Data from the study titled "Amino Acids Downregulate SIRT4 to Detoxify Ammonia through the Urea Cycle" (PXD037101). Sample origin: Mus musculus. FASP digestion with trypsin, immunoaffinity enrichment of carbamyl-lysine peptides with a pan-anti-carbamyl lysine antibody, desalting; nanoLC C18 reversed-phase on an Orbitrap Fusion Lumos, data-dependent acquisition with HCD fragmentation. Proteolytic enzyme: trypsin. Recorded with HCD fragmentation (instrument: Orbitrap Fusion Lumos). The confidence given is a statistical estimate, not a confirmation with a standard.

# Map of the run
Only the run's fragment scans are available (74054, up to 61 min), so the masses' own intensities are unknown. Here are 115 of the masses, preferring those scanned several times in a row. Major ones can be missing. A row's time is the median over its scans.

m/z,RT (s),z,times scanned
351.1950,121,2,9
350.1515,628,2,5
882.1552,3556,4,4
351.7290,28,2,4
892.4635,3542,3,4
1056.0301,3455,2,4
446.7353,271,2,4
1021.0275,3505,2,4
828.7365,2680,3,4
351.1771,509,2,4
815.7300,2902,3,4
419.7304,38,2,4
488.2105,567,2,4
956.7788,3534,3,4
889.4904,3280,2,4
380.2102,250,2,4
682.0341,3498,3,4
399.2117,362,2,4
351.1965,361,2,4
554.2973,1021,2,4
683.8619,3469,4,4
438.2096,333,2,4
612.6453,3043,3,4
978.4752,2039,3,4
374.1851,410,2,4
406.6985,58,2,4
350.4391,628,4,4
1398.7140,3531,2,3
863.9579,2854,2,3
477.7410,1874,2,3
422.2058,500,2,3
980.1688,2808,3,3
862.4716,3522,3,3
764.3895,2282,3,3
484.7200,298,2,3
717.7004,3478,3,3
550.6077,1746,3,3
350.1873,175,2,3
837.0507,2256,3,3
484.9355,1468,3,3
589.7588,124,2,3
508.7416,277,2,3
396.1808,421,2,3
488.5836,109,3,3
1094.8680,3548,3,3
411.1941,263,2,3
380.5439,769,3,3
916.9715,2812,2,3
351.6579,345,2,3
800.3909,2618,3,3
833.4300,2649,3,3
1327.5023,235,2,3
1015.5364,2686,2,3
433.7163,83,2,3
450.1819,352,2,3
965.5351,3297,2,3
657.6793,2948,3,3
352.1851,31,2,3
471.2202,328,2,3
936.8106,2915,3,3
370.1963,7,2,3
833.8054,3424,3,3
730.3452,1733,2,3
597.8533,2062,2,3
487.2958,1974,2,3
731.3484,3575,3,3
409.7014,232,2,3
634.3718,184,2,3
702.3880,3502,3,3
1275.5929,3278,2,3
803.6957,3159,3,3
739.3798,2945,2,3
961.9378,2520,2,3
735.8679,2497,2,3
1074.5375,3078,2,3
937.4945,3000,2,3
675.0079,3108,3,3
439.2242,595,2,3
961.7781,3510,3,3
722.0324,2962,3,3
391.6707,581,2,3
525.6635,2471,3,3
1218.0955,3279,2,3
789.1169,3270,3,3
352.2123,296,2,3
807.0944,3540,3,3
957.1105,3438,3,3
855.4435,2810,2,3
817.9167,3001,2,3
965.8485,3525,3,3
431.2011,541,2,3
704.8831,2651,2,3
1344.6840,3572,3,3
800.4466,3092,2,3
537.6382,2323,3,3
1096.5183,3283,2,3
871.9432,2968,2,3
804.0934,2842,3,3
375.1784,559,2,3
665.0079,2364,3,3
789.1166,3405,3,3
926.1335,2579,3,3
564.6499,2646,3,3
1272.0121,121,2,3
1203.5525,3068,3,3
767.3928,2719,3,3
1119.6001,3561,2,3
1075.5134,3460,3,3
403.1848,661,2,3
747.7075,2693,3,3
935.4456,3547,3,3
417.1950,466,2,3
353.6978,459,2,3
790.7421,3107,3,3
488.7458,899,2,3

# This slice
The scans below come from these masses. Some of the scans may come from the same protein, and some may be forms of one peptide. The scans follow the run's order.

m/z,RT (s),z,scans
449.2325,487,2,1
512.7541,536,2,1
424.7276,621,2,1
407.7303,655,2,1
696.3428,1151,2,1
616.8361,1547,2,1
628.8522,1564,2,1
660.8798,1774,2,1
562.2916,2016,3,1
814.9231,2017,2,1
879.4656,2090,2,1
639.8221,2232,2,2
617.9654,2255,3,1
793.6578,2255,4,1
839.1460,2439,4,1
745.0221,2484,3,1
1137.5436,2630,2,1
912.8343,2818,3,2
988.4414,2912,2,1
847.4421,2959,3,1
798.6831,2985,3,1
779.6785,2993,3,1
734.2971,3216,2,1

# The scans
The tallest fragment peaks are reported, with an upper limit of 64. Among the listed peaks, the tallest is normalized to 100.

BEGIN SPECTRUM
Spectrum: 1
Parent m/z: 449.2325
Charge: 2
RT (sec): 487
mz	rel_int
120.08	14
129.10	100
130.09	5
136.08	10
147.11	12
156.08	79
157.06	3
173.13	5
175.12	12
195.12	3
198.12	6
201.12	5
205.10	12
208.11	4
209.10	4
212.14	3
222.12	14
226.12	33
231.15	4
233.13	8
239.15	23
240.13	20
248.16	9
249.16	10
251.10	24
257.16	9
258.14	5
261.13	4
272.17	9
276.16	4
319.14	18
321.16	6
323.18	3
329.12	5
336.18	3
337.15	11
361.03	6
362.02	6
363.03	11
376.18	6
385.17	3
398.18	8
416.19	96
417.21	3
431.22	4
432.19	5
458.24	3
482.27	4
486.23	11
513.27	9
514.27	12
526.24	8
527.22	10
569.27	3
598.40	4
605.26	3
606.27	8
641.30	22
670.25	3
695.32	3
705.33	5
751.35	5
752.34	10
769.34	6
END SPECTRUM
Peak identities: 156.08 -> y_1 +H | 319.14 -> y_2 +Y | 416.19 -> y_3 +P | 641.30 -> y_5 +PQ | 321.16 -> y_5(2+) | 257.16 -> b_2 +KQ | 482.27 -> b_4 +PQ | 398.18 -> y_3-H2O | 526.24 -> y_4-H2O | 527.22 -> y_4-NH3 | 752.34 -> y_6-NH3 | 239.15 -> b_2-H2O | 240.13 -> b_2-NH3 | 233.13 -> b_4-NH3(2+) | 198.12 -> internal-QP-CO | 226.12 -> internal-QP | 261.13 -> internal-PY | 486.23 -> internal-PQPY | 136.08 -> Imm-Y
Plausible peptides: {"KQPQPYH": "probable"}
Source protein: Carboxylesterase 1F (Ces1f, Q91WU0)

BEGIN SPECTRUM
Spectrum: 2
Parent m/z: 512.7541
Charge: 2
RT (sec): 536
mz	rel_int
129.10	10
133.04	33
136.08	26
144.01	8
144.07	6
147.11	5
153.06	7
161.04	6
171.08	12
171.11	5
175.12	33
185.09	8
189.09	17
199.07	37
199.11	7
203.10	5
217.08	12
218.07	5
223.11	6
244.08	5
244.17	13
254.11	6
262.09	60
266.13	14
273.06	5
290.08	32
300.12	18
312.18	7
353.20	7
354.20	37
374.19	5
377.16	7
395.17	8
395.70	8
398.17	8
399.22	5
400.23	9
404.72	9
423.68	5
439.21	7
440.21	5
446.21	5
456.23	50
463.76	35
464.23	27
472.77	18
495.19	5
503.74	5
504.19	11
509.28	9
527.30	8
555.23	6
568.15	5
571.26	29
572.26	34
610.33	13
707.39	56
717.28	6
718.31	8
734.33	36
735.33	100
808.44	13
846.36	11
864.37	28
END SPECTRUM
Peak identities: 147.11 -> y_1 +K | 244.17 -> y_2 +P | 509.28 -> y_4 +HQ | 610.33 -> y_5 +T | 707.39 -> y_6 +P | 354.20 -> y_6(2+) | 808.44 -> y_7 +T | 404.72 -> y_7(2+) | 217.08 -> b_2 +DT | 129.10 -> y_1-H2O | 199.07 -> b_2-H2O | 300.12 -> b_3-H2O | 189.09 -> a_2 | 464.23 -> internal-PTHQ
Plausible peptides: {"DTTPTHQPK": "probable"}
Source protein: Conserved oligomeric Golgi complex subunit 1 (Cog1, Q9Z160)

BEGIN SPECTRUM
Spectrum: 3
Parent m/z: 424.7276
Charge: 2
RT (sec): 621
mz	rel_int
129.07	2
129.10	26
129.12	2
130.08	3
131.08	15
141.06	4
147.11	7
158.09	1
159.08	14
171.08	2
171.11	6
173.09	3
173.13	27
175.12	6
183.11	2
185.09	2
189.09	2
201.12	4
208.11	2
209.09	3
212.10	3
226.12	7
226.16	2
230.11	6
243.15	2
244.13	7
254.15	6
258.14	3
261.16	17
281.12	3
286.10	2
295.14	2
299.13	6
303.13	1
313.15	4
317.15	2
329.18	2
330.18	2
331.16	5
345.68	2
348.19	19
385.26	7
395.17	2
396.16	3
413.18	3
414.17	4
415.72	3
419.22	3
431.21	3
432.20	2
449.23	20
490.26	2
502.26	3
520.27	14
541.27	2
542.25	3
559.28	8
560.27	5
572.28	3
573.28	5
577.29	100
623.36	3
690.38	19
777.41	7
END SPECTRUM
Peak identities: 147.11 -> y_1 +K | 261.16 -> y_2 +N | 348.19 -> y_3 +S | 449.23 -> y_4 +T | 520.27 -> y_5 +A | 577.29 -> y_6 +G | 690.38 -> y_7 +I | 777.41 -> y_8 +S | 159.08 -> b_2 +AS | 329.18 -> b_4 +IG | 129.10 -> y_1-H2O | 130.08 -> y_1-NH3 | 244.13 -> y_2-NH3 | 330.18 -> y_3-H2O | 331.16 -> y_3-NH3 | 502.26 -> y_5-H2O | 559.28 -> y_6-H2O | 560.27 -> y_6-NH3 | 141.06 -> b_2-H2O | 254.15 -> b_3-H2O | 131.08 -> a_2 | 415.72 -> prec-H2O(2+) | 129.07 -> internal-GA | 171.08 -> internal-TS-H2O | 171.11 -> internal-IG | 173.13 -> internal-SI-CO | 183.11 -> internal-SI-H2O | 189.09 -> internal-TS | 201.12 -> internal-SI | 212.10 -> internal-GAT-H2O | 230.11 -> internal-GAT | 258.14 -> internal-SIG | 303.13 -> internal-TSN | 317.15 -> internal-GATS
Plausible peptides: {"ASIGATSNK": "secure"}
Source protein: Citramalyl-CoA lyase, mitochondrial (Clybl, Q8R4N0)

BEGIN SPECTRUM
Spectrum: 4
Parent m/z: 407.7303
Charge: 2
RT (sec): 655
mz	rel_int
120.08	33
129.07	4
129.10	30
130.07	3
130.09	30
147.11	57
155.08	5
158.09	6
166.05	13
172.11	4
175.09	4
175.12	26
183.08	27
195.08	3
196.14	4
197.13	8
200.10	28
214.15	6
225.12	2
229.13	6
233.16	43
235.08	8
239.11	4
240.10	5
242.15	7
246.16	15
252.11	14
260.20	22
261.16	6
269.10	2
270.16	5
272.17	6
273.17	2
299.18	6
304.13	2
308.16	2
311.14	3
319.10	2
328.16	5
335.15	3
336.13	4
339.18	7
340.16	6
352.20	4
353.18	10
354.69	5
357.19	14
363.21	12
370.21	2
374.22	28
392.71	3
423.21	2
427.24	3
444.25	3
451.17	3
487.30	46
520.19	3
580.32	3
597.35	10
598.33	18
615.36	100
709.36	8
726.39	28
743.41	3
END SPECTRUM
Peak identities: 175.12 -> y_1 +R | 246.16 -> y_2 +A | 374.22 -> y_3 +Q | 487.30 -> y_4 +I | 615.36 -> y_5 +Q | 743.41 -> y_6 +Q | 200.10 -> b_2 +AQ | 328.16 -> b_3 +Q | 158.09 -> y_1-NH3 | 229.13 -> y_2-NH3 | 357.19 -> y_3-NH3 | 598.33 -> y_5-NH3 | 726.39 -> y_6-NH3 | 183.08 -> b_2-NH3 | 311.14 -> b_3-NH3 | 172.11 -> a_2 | 214.15 -> internal-QI-CO | 242.15 -> internal-QI | 370.21 -> internal-QQI
Plausible peptides: {"AQQIQAR": "secure"}
Source protein: Deoxyribose-phosphate aldolase (Dera, Q91YP3)

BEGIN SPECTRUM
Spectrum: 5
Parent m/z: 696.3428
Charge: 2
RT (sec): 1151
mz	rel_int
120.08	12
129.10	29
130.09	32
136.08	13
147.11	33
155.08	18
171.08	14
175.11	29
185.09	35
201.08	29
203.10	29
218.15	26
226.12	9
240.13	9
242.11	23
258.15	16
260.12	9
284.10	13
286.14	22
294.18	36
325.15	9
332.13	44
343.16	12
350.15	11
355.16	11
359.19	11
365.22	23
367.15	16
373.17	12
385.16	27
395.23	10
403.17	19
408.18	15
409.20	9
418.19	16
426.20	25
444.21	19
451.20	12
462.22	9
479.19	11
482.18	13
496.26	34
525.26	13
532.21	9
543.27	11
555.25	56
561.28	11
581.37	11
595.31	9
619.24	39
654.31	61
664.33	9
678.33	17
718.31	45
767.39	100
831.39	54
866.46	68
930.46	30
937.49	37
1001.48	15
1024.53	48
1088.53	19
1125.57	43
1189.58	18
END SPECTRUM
Peak identities: 482.18 -> y_3 +C[+57.0215]M[+15.9949]R | 619.24 -> y_4 +H | 718.31 -> y_5 +V | 831.39 -> y_6 +I | 930.46 -> y_7 +V | 1088.53 -> y_9 +SA | 1189.58 -> y_10 +T | 203.10 -> b_2 +TT | 462.22 -> b_5 +TSA | 418.19 -> y_3-CH4SO | 555.25 -> y_4-CH4SO | 654.31 -> y_5-CH4SO | 767.39 -> y_6-CH4SO | 866.46 -> y_7-CH4SO | 937.49 -> y_8-CH4SO | 1024.53 -> y_9-CH4SO | 1125.57 -> y_10-CH4SO | 185.09 -> b_2-H2O | 286.14 -> b_3-H2O | 444.21 -> b_5-H2O | 543.27 -> b_6-H2O | 240.13 -> internal-SAV-H2O | 242.11 -> internal-TSA-H2O | 258.15 -> internal-SAV | 260.12 -> internal-TSA | 359.19 -> internal-TSAV
Plausible peptides: {"TTTSAVIVHC[+57.0215]M[+15.9949]R": "secure"}
Source protein: Carboxylesterase 1F (Ces1f, Q91WU0)

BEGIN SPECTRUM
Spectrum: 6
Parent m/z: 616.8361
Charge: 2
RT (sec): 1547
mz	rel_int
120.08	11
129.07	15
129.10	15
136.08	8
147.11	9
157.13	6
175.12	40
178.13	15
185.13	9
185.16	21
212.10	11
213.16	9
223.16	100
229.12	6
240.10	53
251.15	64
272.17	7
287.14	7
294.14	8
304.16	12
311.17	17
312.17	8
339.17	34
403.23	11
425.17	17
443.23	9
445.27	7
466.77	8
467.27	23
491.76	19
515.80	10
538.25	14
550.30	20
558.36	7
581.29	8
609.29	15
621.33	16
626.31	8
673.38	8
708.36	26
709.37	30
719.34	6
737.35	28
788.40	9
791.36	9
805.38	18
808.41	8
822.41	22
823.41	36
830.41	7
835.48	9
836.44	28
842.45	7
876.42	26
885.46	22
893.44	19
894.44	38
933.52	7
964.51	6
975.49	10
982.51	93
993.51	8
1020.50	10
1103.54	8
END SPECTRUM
Peak identities: 147.11 -> y_1 +K | 445.27 -> y_4 +AQV | 558.36 -> y_5 +L | 673.38 -> y_6 +D | 885.46 -> y_8 +PD | 443.23 -> y_8(2+) | 982.51 -> y_9 +P | 491.76 -> y_9(2+) | 251.15 -> b_2 +HL | 788.40 -> b_7 | 129.10 -> y_1-H2O | 964.51 -> y_9-H2O | 223.16 -> a_2 | 538.25 -> internal-PPDDL | 609.29 -> internal-PPDDLA
Plausible peptides: {"HLPPDDLAQVK": "secure"}
Source protein: Beta-ureidopropionase (Upb1, Q8VC97)

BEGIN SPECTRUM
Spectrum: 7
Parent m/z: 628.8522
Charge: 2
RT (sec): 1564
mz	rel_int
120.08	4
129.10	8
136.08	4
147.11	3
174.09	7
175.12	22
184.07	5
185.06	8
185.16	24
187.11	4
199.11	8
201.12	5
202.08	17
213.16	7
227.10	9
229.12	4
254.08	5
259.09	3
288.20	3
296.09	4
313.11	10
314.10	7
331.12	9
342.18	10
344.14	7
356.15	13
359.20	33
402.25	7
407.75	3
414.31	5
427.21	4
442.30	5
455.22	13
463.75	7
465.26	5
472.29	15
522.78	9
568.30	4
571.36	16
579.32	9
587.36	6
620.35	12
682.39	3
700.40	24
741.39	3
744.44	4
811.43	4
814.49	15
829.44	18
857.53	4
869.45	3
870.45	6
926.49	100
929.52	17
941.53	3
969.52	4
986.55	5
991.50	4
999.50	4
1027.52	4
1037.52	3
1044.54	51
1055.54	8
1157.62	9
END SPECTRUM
Peak identities: 175.12 -> y_1 +R | 288.20 -> y_2 +I | 402.25 -> y_3 +N | 587.36 -> y_4 +K[+57.0215] | 814.49 -> y_6 +LN | 407.75 -> y_6(2+) | 929.52 -> y_7 +D | 465.26 -> y_7(2+) | 1044.54 -> y_8 +D | 522.78 -> y_8(2+) | 1157.62 -> y_9 +L | 579.32 -> y_9(2+) | 213.16 -> b_2 +VL | 1027.52 -> y_8-NH3 | 185.16 -> a_2 | 620.35 -> prec-NH3(2+) | 344.14 -> internal-LDD
Plausible peptides: {"VLDDLNK[+57.0215]NIR": "favoured"}
Source protein: Estradiol 17 beta-dehydrogenase 5 (Akr1c6, P70694), if the peptide is right

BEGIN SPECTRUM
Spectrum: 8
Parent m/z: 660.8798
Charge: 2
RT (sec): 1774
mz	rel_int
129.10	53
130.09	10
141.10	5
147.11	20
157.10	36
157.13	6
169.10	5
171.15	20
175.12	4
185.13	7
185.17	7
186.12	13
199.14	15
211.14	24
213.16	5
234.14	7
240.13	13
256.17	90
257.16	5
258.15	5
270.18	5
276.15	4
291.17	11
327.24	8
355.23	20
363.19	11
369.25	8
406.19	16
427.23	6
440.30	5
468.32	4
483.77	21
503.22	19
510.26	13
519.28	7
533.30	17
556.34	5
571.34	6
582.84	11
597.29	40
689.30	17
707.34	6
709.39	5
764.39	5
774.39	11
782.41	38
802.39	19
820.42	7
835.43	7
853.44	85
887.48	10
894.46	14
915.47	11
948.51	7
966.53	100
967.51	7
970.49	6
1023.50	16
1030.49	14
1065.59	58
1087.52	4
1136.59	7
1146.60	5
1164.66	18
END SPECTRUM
Peak identities: 147.11 -> y_1 +K | 276.15 -> y_2 +E | 363.19 -> y_3 +S | 510.26 -> y_4 +F | 597.29 -> y_5 +S | 782.41 -> y_6 +K[+57.0215] | 853.44 -> y_7 +A | 427.23 -> y_7(2+) | 966.53 -> y_8 +L | 483.77 -> y_8(2+) | 1065.59 -> y_9 +V | 533.30 -> y_9(2+) | 1164.66 -> y_10 +V | 582.84 -> y_10(2+) | 157.10 -> b_2 +GV | 256.17 -> b_3 +V | 355.23 -> b_4 +V | 468.32 -> b_5 +L | 130.09 -> y_1-NH3 | 258.15 -> y_2-H2O | 764.39 -> y_6-H2O | 835.43 -> y_7-H2O | 948.51 -> y_8-H2O | 129.10 -> a_2 | 327.24 -> a_4 | 157.13 -> internal-LA-CO | 171.15 -> internal-VV-CO | 185.13 -> internal-LA | 185.17 -> internal-VL-CO | 199.14 -> internal-VV | 213.16 -> internal-VL | 257.16 -> internal-AK[+57.0215]
Plausible peptides: {"GVVVLAK[+57.0215]SFSEK": "probable"}
Source protein: Estradiol 17 beta-dehydrogenase 5 (Akr1c6, P70694)

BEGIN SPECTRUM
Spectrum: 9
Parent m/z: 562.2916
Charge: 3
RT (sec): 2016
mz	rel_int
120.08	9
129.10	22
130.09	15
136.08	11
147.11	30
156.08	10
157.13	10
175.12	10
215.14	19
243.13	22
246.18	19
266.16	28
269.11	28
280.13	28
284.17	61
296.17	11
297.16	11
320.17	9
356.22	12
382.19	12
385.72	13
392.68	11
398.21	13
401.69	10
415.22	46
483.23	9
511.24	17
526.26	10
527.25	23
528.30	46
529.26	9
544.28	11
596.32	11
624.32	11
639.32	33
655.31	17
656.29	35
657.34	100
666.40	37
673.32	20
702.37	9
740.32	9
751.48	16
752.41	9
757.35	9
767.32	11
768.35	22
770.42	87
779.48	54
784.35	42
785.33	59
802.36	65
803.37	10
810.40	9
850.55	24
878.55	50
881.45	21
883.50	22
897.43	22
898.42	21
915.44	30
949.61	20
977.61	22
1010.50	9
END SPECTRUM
Peak identities: 147.11 -> y_1 +K | 284.17 -> y_2 +H | 415.22 -> y_3 +M | 528.30 -> y_4 +I | 657.34 -> y_5 +E | 770.42 -> y_6 +L | 385.72 -> y_6(2+) | 883.50 -> y_7 +L | 544.28 -> b_4 | 673.32 -> b_5 +E | 802.36 -> b_6 +E | 401.69 -> b_6(2+) | 915.44 -> b_7 +L | 129.10 -> y_1-H2O | 130.09 -> y_1-NH3 | 266.16 -> y_2-H2O | 639.32 -> y_5-H2O | 320.17 -> y_5-H2O(2+) | 752.41 -> y_6-H2O | 296.17 -> b_2-H2O | 297.16 -> b_2-NH3 | 398.21 -> b_3-NH3 | 526.26 -> b_4-H2O | 527.25 -> b_4-NH3 | 655.31 -> b_5-H2O | 656.29 -> b_5-NH3 | 784.35 -> b_6-H2O | 785.33 -> b_6-NH3 | 392.68 -> b_6-H2O(2+) | 897.43 -> b_7-H2O | 898.42 -> b_7-NH3 | 1010.50 -> b_8-H2O | 215.14 -> internal-EL-CO | 243.13 -> internal-EL | 269.11 -> internal-MH | 356.22 -> internal-ELL | 382.19 -> internal-IMH | 511.24 -> internal-EIMH
Plausible peptides: {"QK[+57.0215]TEEELLEIMHK": "favoured", "[+57.0215]-QKTEEELLEIMHK": "outside chance"}
Same sequence; the site is what is uncertain.
Source protein: Carboxylesterase 1F (Ces1f, Q91WU0), if the peptide is right

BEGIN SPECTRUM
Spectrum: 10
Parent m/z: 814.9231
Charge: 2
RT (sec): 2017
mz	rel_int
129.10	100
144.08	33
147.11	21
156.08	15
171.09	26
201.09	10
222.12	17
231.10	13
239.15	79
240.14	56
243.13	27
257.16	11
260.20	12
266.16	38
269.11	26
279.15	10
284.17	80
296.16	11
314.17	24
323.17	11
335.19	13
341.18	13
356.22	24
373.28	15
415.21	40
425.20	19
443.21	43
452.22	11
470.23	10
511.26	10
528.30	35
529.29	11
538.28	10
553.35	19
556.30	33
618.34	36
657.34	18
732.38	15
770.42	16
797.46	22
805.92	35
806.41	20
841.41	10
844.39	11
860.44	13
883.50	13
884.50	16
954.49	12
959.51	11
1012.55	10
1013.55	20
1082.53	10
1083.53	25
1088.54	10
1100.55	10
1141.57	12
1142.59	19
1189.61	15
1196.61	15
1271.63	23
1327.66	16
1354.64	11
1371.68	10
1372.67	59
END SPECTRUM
Peak identities: 147.11 -> y_1 +K | 284.17 -> y_2 +H | 415.21 -> y_3 +M | 528.30 -> y_4 +I | 657.34 -> y_5 +E | 770.42 -> y_6 +L | 883.50 -> y_7 +L | 1012.55 -> y_8 +E | 1141.57 -> y_9 +E | 1371.68 -> y_11 +TE | 257.16 -> b_2 +QK | 1100.55 -> b_9 | 129.10 -> y_1-H2O | 266.16 -> y_2-H2O | 511.26 -> y_4-NH3 | 1354.64 -> y_11-NH3 | 239.15 -> b_2-H2O | 240.14 -> b_2-NH3 | 341.18 -> b_3-NH3 | 470.23 -> b_4-NH3 | 841.41 -> b_7-NH3 | 954.49 -> b_8-NH3 | 1082.53 -> b_9-H2O | 1083.53 -> b_9-NH3 | 1196.61 -> b_10-NH3 | 1327.66 -> b_11-NH3 | 805.92 -> prec-NH3(2+) | 231.10 -> internal-TE | 243.13 -> internal-EL | 269.11 -> internal-MH | 356.22 -> internal-ELL | 884.50 -> y_7 M+1 | 1142.59 -> y_9 M+1
Plausible peptides: {"QKTEEELLEIMHK at M+1": "secure"}
Source protein: Carboxylesterase 1F (Ces1f, Q91WU0)

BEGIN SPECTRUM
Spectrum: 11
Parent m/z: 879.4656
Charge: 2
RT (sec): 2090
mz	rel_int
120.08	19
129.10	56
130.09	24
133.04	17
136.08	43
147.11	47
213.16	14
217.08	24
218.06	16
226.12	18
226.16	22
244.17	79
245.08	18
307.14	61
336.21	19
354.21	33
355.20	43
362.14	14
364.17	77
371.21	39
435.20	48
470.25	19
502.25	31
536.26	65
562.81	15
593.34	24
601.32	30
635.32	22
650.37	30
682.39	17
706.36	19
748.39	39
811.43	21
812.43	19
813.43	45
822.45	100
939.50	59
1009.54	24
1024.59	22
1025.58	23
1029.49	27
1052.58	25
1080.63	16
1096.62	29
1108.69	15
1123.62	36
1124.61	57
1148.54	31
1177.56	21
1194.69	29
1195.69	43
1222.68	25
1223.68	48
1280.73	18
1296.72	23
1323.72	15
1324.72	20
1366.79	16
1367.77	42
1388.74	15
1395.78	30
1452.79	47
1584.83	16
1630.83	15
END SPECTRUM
Peak identities: 147.11 -> y_1 +K | 307.14 -> y_2 +C[+57.0215] | 364.17 -> y_3 +G | 435.20 -> y_4 +A | 536.26 -> y_5 +T | 635.32 -> y_6 +V | 706.36 -> y_7 +A | 371.21 -> b_3 +DVR | 682.39 -> b_6 +PIT | 811.43 -> b_7 +E | 939.50 -> b_8 +Q | 470.25 -> b_8(2+) | 1052.58 -> b_9 +I | 1123.62 -> b_10 +A | 1222.68 -> b_11 +V | 1323.72 -> b_12 +T | 129.10 -> y_1-H2O | 130.09 -> y_1-NH3 | 1194.69 -> a_11 | 133.04 -> Imm-C(cam) | 1324.72 -> b_12 M+1
Plausible peptides: {"DVRPITEQIAVTAGC[+57.0215]K": "secure"}
Source protein: Carboxylesterase 1F (Ces1f, Q91WU0)

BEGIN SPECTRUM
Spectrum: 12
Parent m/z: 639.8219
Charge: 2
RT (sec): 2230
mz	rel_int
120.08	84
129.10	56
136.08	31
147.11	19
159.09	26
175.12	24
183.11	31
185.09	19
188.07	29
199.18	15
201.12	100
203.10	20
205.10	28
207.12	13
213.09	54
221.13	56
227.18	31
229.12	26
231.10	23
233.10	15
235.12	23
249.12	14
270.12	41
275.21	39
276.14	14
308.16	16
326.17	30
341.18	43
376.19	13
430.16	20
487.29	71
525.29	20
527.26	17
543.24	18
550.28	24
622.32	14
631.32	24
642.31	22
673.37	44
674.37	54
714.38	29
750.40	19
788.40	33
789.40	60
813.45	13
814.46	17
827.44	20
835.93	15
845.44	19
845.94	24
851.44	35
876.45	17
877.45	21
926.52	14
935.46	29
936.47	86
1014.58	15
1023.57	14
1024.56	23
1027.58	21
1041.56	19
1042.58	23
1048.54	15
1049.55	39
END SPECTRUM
Peak identities: 147.11 -> y_1 +K | 275.21 -> y_2 +K | 487.29 -> y_4 +PD | 673.37 -> y_5 +W | 788.40 -> y_6 +D | 935.46 -> y_7 +F | 1048.54 -> y_8 +L | 231.10 -> b_2 +ET | 129.10 -> y_1-H2O | 213.09 -> b_2-H2O | 326.17 -> b_3-H2O | 203.10 -> a_2 | 341.18 -> internal-PDK | 376.19 -> internal-LFD | 120.08 -> Imm-F | 159.09 -> Imm-W
Plausible peptides: {"ETLFDWPDKK": "secure"}
Source protein: Cysteine dioxygenase type 1 (Cdo1, P60334)

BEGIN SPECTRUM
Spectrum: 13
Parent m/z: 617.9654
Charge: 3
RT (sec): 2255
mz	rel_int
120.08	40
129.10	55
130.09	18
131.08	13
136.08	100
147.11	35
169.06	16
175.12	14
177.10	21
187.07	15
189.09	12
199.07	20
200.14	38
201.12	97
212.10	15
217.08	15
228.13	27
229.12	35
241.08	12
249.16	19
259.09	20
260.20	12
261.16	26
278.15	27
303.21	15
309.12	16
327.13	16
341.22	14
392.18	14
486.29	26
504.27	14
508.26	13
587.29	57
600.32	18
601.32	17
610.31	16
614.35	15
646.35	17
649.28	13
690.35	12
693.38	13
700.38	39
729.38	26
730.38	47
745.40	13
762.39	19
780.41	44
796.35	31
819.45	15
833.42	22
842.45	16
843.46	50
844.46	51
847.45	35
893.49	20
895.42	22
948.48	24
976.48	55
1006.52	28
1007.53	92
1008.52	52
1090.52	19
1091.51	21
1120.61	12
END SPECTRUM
Peak identities: 147.11 -> y_1 +K | 278.15 -> y_2 +M | 508.26 -> y_4 +MV | 693.38 -> y_5 +K[+57.0215] | 780.41 -> y_6 +S | 893.49 -> y_7 +L | 1007.53 -> y_8 +N | 504.27 -> y_8(2+) | 1120.61 -> y_9 +I | 833.42 -> y_14(2+) | 187.07 -> b_2 +EG | 129.10 -> y_1-H2O | 130.09 -> y_1-NH3 | 762.39 -> y_6-H2O | 169.06 -> b_2-H2O | 327.13 -> b_4-H2O | 341.22 -> internal-INL
Plausible peptides: {"EGASEEEINLSK[+57.0215]MVMK": "probable"}
Source protein: Carboxylesterase 1F (Ces1f, Q91WU0) (or a close relative)

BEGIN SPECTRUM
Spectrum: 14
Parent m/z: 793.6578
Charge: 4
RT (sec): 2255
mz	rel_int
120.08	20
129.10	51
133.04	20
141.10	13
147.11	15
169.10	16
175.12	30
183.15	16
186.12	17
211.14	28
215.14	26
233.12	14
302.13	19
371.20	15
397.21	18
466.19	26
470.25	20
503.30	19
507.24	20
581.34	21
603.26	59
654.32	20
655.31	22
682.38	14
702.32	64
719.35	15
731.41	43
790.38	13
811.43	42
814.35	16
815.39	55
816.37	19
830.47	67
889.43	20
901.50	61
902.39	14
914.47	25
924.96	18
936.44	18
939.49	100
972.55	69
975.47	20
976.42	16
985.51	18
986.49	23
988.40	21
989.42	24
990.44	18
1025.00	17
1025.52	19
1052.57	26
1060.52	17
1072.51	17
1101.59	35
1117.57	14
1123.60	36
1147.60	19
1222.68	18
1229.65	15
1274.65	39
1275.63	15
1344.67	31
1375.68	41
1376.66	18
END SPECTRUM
Relative to scan 11, the neutral mass is about 1413.69 Da heavier. Shared peaks include that scan's b_3, b_6, b_7, b_8, b_8(2+), b_9, b_10 and b_11.
Peak identities: 175.12 -> y_1 +R | 466.19 -> y_3 +C[+57.0215]M | 603.26 -> y_4 +H | 302.13 -> y_4(2+) | 702.32 -> y_5 +V | 815.39 -> y_6 +I | 914.47 -> y_7 +V | 985.51 -> y_8 +A | 1274.65 -> y_11 +TTS | 1375.68 -> y_12 +T | 889.43 -> y_15(2+) +GC[+57.0215]K[+57.0215] | 924.96 -> y_16(2+) +A | 975.47 -> y_17(2+) +T | 1025.00 -> y_18(2+) +V | 1060.52 -> y_19(2+) +A | 986.49 -> y_26(3+) | 371.20 -> b_3 +DVR | 581.34 -> b_5 +PI | 682.38 -> b_6 +T | 811.43 -> b_7 +E | 939.49 -> b_8 +Q | 470.25 -> b_8(2+) | 1052.57 -> b_9 +I | 1123.60 -> b_10 +A | 1222.68 -> b_11 +V | 397.21 -> b_7-H2O(2+) | 183.15 -> internal-PI-CO | 211.14 -> internal-PI | 215.14 -> internal-IT | 133.04 -> Imm-C(cam)
Plausible peptides: {"DVRPITEQIAVTAGC[+57.0215]K[+57.0215]TTTSAVIVHC[+57.0215]MR": "favoured"}
Source protein: Carboxylesterase 1F (Ces1f, Q91WU0), if the peptide is right

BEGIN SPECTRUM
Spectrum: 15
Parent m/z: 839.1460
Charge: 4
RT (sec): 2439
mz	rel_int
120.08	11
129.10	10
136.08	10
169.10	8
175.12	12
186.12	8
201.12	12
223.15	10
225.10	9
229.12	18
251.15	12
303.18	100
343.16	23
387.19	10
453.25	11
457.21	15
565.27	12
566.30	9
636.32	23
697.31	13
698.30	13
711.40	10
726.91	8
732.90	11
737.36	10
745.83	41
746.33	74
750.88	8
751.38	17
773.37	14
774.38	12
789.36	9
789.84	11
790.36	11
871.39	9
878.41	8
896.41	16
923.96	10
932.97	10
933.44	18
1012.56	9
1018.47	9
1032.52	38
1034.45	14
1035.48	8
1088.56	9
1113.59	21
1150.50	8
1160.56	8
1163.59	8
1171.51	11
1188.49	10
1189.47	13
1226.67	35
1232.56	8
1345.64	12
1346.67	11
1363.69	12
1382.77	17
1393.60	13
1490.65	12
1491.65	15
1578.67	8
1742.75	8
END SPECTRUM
Peak identities: 175.12 -> y_1 +R | 303.18 -> y_2 +Q | 565.27 -> y_4 +FD | 636.32 -> y_5 +A | 773.37 -> y_6 +H | 387.19 -> y_6(2+) | 1034.45 -> y_8 +TC[+57.0215] | 1393.60 -> y_11 +PFD | 697.31 -> y_11(2+) | 1490.65 -> y_12 +P | 745.83 -> y_12(2+) | 229.12 -> b_2 +VE | 343.16 -> b_3 +N | 896.41 -> b_8 | 1163.59 -> b_11 +PAV | 1363.69 -> b_13 +SL | 750.88 -> b_14(2+) +H | 1160.56 -> b_21(2+) | 878.41 -> b_8-H2O | 1346.67 -> b_13-NH3 | 923.96 -> b_17-NH3(2+) | 201.12 -> a_2 | 169.10 -> internal-PA | 223.15 -> internal-LH-CO | 225.10 -> internal-SH | 251.15 -> internal-LH | 457.21 -> internal-PPFD | 120.08 -> Imm-F | 136.08 -> Imm-Y | 746.33 -> y_12(2+) M+1 | 1491.65 -> y_12 M+1
Plausible peptides: {"VENVSHTEPAVSLHLYSPPFDTC[+57.0215]HAFDQR": "secure"}
Source protein: Cysteine dioxygenase type 1 (Cdo1, P60334)

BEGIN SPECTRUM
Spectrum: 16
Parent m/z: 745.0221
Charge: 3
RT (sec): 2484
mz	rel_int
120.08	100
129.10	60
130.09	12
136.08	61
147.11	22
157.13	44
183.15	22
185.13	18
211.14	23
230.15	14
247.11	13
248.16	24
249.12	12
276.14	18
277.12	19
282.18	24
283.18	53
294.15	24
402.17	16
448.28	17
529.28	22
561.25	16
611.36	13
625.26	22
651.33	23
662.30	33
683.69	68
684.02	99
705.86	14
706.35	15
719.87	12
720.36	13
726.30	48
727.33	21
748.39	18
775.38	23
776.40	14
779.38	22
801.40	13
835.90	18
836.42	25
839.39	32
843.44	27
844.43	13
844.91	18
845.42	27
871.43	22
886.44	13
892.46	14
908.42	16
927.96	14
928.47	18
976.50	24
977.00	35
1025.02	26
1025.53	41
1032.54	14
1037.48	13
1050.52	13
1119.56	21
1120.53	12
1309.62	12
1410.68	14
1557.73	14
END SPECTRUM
Peak identities: 147.11 -> y_1 +K | 294.15 -> y_2 +M[+15.9949] | 625.26 -> y_5 +SED | 726.30 -> y_6 +T | 839.39 -> y_7 +L | 843.44 -> b_7 | 1119.56 -> b_9 +FE | 129.10 -> y_1-H2O | 130.09 -> y_1-NH3 | 230.15 -> y_2-CH4SO | 276.14 -> y_2-H2O | 277.12 -> y_2-NH3 | 561.25 -> y_5-CH4SO | 662.30 -> y_6-CH4SO | 727.33 -> b_6-NH3 | 120.08 -> Imm-F
Plausible peptides: {"IKENMQVFEFQLTSEDM[+15.9949]K": "probable"}
Source protein: Estradiol 17 beta-dehydrogenase 5 (Akr1c6, P70694)

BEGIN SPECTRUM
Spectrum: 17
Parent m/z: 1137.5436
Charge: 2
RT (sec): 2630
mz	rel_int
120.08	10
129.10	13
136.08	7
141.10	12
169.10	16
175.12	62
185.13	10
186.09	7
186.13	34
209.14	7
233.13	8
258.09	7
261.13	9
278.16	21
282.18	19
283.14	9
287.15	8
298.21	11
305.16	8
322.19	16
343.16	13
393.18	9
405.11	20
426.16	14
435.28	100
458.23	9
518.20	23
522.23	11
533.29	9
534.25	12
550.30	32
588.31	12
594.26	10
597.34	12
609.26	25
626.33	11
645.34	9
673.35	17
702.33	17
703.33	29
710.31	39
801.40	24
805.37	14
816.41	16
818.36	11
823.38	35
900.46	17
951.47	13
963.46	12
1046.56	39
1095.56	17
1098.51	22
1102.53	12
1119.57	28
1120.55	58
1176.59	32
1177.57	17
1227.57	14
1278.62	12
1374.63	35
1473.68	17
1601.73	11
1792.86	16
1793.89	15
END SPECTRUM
Peak identities: 278.16 -> y_2 +MK | 393.18 -> y_3 +D | 522.23 -> y_4 +E | 609.26 -> y_5 +S | 710.31 -> y_6 +T | 823.38 -> y_7 +L | 1098.51 -> y_9 +FQ | 1227.57 -> y_10 +E | 1374.63 -> y_11 +F | 1473.68 -> y_12 +V | 801.40 -> b_6 | 900.46 -> b_7 +V | 1176.59 -> b_9 +FE | 261.13 -> y_2-NH3 | 805.37 -> y_7-H2O | 282.18 -> b_2-NH3 | 120.08 -> Imm-F
Plausible peptides: {"IK[+57.0215]ENMQVFEFQLTSEDMK": "favoured", "[+57.0215]-IKENMQVFEFQLTSEDMK": "outside chance"}
Same sequence; the site is what is uncertain.
Source protein: Estradiol 17 beta-dehydrogenase 5 (Akr1c6, P70694), if the peptide is right

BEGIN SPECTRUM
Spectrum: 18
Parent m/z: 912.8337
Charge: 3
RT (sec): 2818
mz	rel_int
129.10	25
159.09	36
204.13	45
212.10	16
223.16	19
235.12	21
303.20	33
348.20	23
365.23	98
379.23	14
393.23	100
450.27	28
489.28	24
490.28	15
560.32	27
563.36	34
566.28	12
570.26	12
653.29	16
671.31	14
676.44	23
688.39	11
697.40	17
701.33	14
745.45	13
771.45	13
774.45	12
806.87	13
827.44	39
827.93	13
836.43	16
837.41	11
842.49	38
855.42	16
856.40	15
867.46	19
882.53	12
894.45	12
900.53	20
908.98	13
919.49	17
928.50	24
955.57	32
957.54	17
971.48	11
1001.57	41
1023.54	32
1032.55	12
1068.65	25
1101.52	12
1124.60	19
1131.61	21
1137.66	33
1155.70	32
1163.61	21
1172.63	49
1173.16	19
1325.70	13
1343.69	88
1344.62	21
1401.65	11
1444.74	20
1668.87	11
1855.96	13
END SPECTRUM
Peak identities: 204.13 -> y_2 +GK | 303.20 -> y_3 +V | 489.28 -> y_4 +W | 560.32 -> y_5 +A | 774.45 -> y_7 +TI | 1131.61 -> y_11 | 1343.69 -> y_13 +PD | 1444.74 -> y_14 +T | 1172.63 -> y_23(2+) | 393.23 -> b_4 | 490.28 -> b_5 +P | 771.45 -> b_8 +PAL | 842.49 -> b_9 +A | 955.57 -> b_10 +I | 1068.65 -> b_11 +L | 1155.70 -> b_12 +S | 697.40 -> b_14(2+) +HT | 867.46 -> b_18(2+) | 1032.55 -> b_21(2+) +TQT | 1124.60 -> b_23(2+) +IA | 129.10 -> y_1-H2O | 1325.70 -> y_13-H2O | 1163.61 -> y_23-H2O(2+) | 1137.66 -> b_12-H2O | 688.39 -> b_14-H2O(2+) | 908.98 -> b_19-H2O(2+) | 1023.54 -> b_21-H2O(2+) | 365.23 -> a_4 | 235.12 -> internal-HP | 379.23 -> internal-PPAL | 450.27 -> internal-PPALA | 563.36 -> internal-PPALAI | 159.09 -> Imm-W
Plausible peptides: {"AALHPPALAILSHTPDGATQTIAWVGK": "secure"}
Source protein: Probable aminopeptidase NPEPL1 (Npepl1, Q6NSR8)

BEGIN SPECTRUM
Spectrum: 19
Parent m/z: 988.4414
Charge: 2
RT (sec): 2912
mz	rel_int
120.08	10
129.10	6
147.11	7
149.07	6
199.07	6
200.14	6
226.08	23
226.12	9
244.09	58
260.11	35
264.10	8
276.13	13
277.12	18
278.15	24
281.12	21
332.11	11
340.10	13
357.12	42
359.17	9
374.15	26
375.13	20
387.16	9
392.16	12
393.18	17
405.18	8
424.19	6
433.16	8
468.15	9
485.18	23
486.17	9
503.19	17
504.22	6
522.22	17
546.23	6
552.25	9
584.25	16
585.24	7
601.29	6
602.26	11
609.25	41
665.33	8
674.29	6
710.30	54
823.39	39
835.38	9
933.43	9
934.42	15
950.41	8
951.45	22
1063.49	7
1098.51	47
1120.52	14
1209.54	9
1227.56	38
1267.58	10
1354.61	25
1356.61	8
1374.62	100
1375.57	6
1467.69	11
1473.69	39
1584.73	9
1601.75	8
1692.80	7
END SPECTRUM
Peak identities: 147.11 -> y_1 +K | 278.15 -> y_2 +M | 393.18 -> y_3 +D | 522.22 -> y_4 +E | 609.25 -> y_5 +S | 710.30 -> y_6 +T | 823.39 -> y_7 +L | 951.45 -> y_8 +Q | 1098.51 -> y_9 +F | 1227.56 -> y_10 +E | 1374.62 -> y_11 +F | 1473.69 -> y_12 +V | 1601.75 -> y_13 +Q | 244.09 -> b_2 +EN | 375.13 -> b_3 +M | 503.19 -> b_4 +Q | 602.26 -> b_5 +V | 129.10 -> y_1-H2O | 933.43 -> y_8-H2O | 934.42 -> y_8-NH3 | 1209.54 -> y_10-H2O | 1356.61 -> y_11-H2O | 1584.73 -> y_13-NH3 | 226.08 -> b_2-H2O | 357.12 -> b_3-H2O | 485.18 -> b_4-H2O | 486.17 -> b_4-NH3 | 584.25 -> b_5-H2O | 585.24 -> b_5-NH3 | 260.11 -> internal-MQ | 276.13 -> internal-FQ | 277.12 -> internal-FE | 332.11 -> internal-SED | 359.17 -> internal-MQV | 374.15 -> internal-NMQ | 387.16 -> internal-EFQ-H2O | 405.18 -> internal-EFQ | 424.19 -> internal-FEF | 552.25 -> internal-FEFQ | 120.08 -> Imm-F
Plausible peptides: {"ENMQVFEFQLTSEDMK": "secure"}
Source protein: Estradiol 17 beta-dehydrogenase 5 (Akr1c6, P70694)
Further peaks fit a co-eluting peptide: VLAPQISFGLDVSSEEER, charge 2, m/z 988.50; its peaks: 1063.49 -> y_9 | 1120.52 -> y_10 | 1267.58 -> y_11 | 1354.61 -> y_12 | 1467.69 -> y_13 | 1692.80 -> y_15

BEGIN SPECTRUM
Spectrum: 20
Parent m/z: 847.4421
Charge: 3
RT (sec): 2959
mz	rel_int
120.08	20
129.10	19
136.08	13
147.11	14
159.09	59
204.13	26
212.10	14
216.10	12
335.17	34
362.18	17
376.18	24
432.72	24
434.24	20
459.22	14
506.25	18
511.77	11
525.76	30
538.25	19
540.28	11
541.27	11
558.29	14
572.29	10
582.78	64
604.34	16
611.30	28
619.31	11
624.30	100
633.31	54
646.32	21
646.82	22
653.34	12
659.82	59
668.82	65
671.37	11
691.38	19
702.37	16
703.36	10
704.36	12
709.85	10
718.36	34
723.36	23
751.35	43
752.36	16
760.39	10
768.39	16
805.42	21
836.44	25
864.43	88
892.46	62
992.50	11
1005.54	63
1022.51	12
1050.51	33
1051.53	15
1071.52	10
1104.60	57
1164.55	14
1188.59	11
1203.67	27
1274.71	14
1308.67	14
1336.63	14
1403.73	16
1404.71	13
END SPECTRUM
Peak identities: 147.11 -> y_1 +K | 204.13 -> y_2 +G | 335.17 -> y_3 +M | 434.24 -> y_4 +V | 604.34 -> y_6 +GL | 691.38 -> y_7 +S | 805.42 -> y_8 +N | 892.46 -> y_9 +S | 1005.54 -> y_10 +I | 1104.60 -> y_11 +V | 1203.67 -> y_12 +V | 1274.71 -> y_13 +A | 751.35 -> b_7 | 376.18 -> b_7(2+) | 864.43 -> b_8 +L | 432.72 -> b_8(2+) | 1050.51 -> b_9 +W | 525.76 -> b_9(2+) | 1164.55 -> b_10 +N | 582.78 -> b_10(2+) | 633.31 -> b_11(2+) +T | 1336.63 -> b_12 +A | 668.82 -> b_12(2+) | 718.36 -> b_13(2+) +V | 129.10 -> y_1-H2O | 624.30 -> b_11-H2O(2+) | 659.82 -> b_12-H2O(2+) | 709.85 -> b_13-NH3(2+) | 1188.59 -> b_23-NH3(2+) | 723.36 -> a_7 | 836.44 -> a_8 | 216.10 -> internal-NT | 159.09 -> Imm-W
Plausible peptides: {"DREHGGVLWNTAVVISNSGLVMGK at M+1": "secure"}
Source protein: Beta-ureidopropionase (Upb1, Q8VC97)

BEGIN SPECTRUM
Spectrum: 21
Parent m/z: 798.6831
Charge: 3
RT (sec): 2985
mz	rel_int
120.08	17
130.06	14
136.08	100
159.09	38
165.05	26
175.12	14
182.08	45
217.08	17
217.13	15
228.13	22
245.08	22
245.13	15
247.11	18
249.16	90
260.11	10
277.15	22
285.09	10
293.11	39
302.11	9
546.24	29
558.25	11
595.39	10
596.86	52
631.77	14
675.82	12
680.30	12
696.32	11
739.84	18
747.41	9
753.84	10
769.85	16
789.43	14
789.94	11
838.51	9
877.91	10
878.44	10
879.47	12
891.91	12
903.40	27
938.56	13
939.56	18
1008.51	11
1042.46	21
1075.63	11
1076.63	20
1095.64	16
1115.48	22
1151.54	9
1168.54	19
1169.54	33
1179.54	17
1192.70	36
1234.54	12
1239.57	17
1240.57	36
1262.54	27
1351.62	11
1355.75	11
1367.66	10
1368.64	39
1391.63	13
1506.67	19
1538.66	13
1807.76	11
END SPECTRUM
Peak identities: 182.08 -> y_1 +Y | 277.15 -> b_2 +YI | 1042.46 -> b_9 | 1179.54 -> b_10 +H | 1391.63 -> b_12 +PD | 696.32 -> b_12(2+) | 1538.66 -> b_13 +F | 769.85 -> b_13(2+) | 891.91 -> b_15(2+) +PF | 293.11 -> y_2-H2O | 249.16 -> a_2 | 1151.54 -> a_10 | 546.24 -> internal-PFWD | 120.08 -> Imm-F | 136.08 -> Imm-Y | 159.09 -> Imm-W
Plausible peptides: {"YISGSSFK[+57.0215]DHPDFPFWDEY": "outside chance"}
Source protein: Estradiol 17 beta-dehydrogenase 5 (Akr1c6, P70694), if the peptide is right

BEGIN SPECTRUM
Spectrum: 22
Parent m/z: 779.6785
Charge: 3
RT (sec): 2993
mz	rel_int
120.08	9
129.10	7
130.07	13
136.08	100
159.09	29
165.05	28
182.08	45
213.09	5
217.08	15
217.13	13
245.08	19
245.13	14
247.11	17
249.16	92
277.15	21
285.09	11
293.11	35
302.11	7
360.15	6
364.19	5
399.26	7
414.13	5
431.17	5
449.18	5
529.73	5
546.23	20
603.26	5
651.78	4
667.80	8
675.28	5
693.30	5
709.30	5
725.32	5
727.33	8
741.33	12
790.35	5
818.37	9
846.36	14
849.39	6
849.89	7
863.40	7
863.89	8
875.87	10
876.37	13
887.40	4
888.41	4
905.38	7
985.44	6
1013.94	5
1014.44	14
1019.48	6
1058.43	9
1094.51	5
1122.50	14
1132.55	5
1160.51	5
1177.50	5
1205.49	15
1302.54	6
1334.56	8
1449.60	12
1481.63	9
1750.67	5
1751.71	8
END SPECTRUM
Peak identities: 182.08 -> y_1 +Y | 277.15 -> b_2 +YI | 364.19 -> b_3 +S | 985.44 -> b_9 | 1122.50 -> b_10 +H | 667.80 -> b_12(2+) +PD | 741.33 -> b_13(2+) +F | 863.40 -> b_15(2+) +PF | 1013.94 -> b_17(2+) +WD | 293.11 -> y_2-H2O | 1334.56 -> y_10-H2O | 1449.60 -> y_11-H2O | 249.16 -> a_2 | 213.09 -> internal-PD | 217.08 -> internal-DE-CO | 217.13 -> internal-FP-CO | 245.08 -> internal-DE | 245.13 -> internal-FP | 302.11 -> internal-WD | 360.15 -> internal-PDF | 449.18 -> internal-FWD | 546.23 -> internal-PFWD | 790.35 -> internal-PDFPFW | 120.08 -> Imm-F | 136.08 -> Imm-Y | 159.09 -> Imm-W
Plausible peptides: {"YISGSSFKDHPDFPFWDEY": "probable"}
Source protein: Estradiol 17 beta-dehydrogenase 5 (Akr1c6, P70694)

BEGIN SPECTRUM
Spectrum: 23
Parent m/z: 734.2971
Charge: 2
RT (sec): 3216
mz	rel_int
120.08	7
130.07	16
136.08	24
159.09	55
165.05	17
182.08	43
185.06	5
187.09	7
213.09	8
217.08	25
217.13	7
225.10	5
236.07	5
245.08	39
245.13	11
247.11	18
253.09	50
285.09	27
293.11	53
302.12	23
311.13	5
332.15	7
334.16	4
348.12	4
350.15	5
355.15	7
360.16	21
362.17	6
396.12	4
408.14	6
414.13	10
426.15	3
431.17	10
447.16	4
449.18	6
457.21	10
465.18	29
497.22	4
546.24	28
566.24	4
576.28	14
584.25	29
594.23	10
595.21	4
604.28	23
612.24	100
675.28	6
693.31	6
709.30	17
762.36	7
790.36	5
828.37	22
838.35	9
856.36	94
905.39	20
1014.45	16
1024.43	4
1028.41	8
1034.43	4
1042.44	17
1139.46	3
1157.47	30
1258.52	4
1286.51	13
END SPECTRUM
Peak identities: 182.08 -> y_1 +Y | 311.13 -> y_2 +E | 426.15 -> y_3 +D | 253.09 -> b_2 +DH | 350.15 -> b_3 +P | 465.18 -> b_4 +D | 612.24 -> b_5 +F | 709.30 -> b_6 +P | 355.15 -> b_6(2+) | 856.36 -> b_7 +F | 1042.44 -> b_8 +W | 1157.47 -> b_9 +D | 1286.51 -> b_10 +E | 293.11 -> y_2-H2O | 408.14 -> y_3-H2O | 447.16 -> b_4-H2O | 594.23 -> b_5-H2O | 838.35 -> b_7-H2O | 1024.43 -> b_8-H2O | 1139.46 -> b_9-H2O | 225.10 -> a_2 | 584.25 -> a_5 | 828.37 -> a_7 | 1014.45 -> a_8 | 1258.52 -> a_10 | 213.09 -> internal-PD | 217.08 -> internal-DE-CO | 217.13 -> internal-FP-CO | 245.08 -> internal-DE | 245.13 -> internal-FP | 302.12 -> internal-WD | 334.16 -> internal-FW | 360.16 -> internal-PDF | 449.18 -> internal-FWD | 457.21 -> internal-PDFP | 497.22 -> internal-HPDF | 546.24 -> internal-PFWD | 604.28 -> internal-PDFPF | 675.28 -> internal-PFWDE | 790.36 -> internal-PDFPFW | 120.08 -> Imm-F | 136.08 -> Imm-Y | 159.09 -> Imm-W
Plausible peptides: {"DHPDFPFWDEY": "secure"}
Source protein: Estradiol 17 beta-dehydrogenase 5 (Akr1c6, P70694)

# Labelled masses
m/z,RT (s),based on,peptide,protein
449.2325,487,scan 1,KQPQPYH,Ces1f
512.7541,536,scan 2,DTTPTHQPK,Cog1
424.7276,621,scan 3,ASIGATSNK,Clybl
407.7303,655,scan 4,AQQIQAR,Dera
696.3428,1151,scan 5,TTTSAVIVHC[+57.0215]M[+15.9949]R,Ces1f
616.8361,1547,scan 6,HLPPDDLAQVK,Upb1
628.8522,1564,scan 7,VLDDLNK[+57.0215]NIR (uncertain),"Akr1c6, if the peptide is right"
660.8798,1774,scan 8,GVVVLAK[+57.0215]SFSEK,Akr1c6
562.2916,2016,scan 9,QK[+57.0215]TEEELLEIMHK (uncertain),"Ces1f, if the peptide is right"
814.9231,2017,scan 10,QKTEEELLEIMHK at M+1,Ces1f
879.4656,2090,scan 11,DVRPITEQIAVTAGC[+57.0215]K,Ces1f
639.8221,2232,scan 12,ETLFDWPDKK,Cdo1
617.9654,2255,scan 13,EGASEEEINLSK[+57.0215]MVMK,Ces1f (or a close relative)
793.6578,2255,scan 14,DVRPITEQIAVTAGC[+57.0215]K[+57.0215]TTTSAVIVHC[+57.0215]MR (uncertain),"Ces1f, if the peptide is right"
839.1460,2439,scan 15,VENVSHTEPAVSLHLYSPPFDTC[+57.0215]HAFDQR,Cdo1
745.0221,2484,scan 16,IKENMQVFEFQLTSEDM[+15.9949]K,Akr1c6
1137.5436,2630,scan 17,IK[+57.0215]ENMQVFEFQLTSEDMK (uncertain),"Akr1c6, if the peptide is right"
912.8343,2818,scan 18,AALHPPALAILSHTPDGATQTIAWVGK,Npepl1
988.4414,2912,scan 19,ENMQVFEFQLTSEDMK,Akr1c6
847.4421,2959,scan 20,DREHGGVLWNTAVVISNSGLVMGK at M+1,Upb1
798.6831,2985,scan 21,YISGSSFK[+57.0215]DHPDFPFWDEY (only a guess),"Akr1c6, if the peptide is right"
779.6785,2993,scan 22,YISGSSFKDHPDFPFWDEY,Akr1c6
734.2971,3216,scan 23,DHPDFPFWDEY,Akr1c6

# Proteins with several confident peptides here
- Scans 1, 5, 10, 11 and 13: 5 peptides of Carboxylesterase 1F (Ces1f, Q91WU0). These scans cover residues 259-299, 481-496 and 552-558 of its 561 residues. 1 of the peptides could also come from a close relative. Scans 9 and 14 may belong here too.
- Scans 6 and 20: 2 peptides of Beta-ureidopropionase (Upb1, Q8VC97). These scans cover residues 16-26 and 170-193 of its 393 residues.
- Scans 8, 16, 19, 22 and 23: 5 peptides of Estradiol 17 beta-dehydrogenase 5 (Akr1c6, P70694). These scans cover residues 264-275, 277-294 and 305-323 of its 323 residues. Scans 7, 17 and 21 may belong here too.
- Scans 12 and 15: 2 peptides of Cysteine dioxygenase type 1 (Cdo1, P60334). These scans cover residues 104-113 and 142-170 of its 200 residues.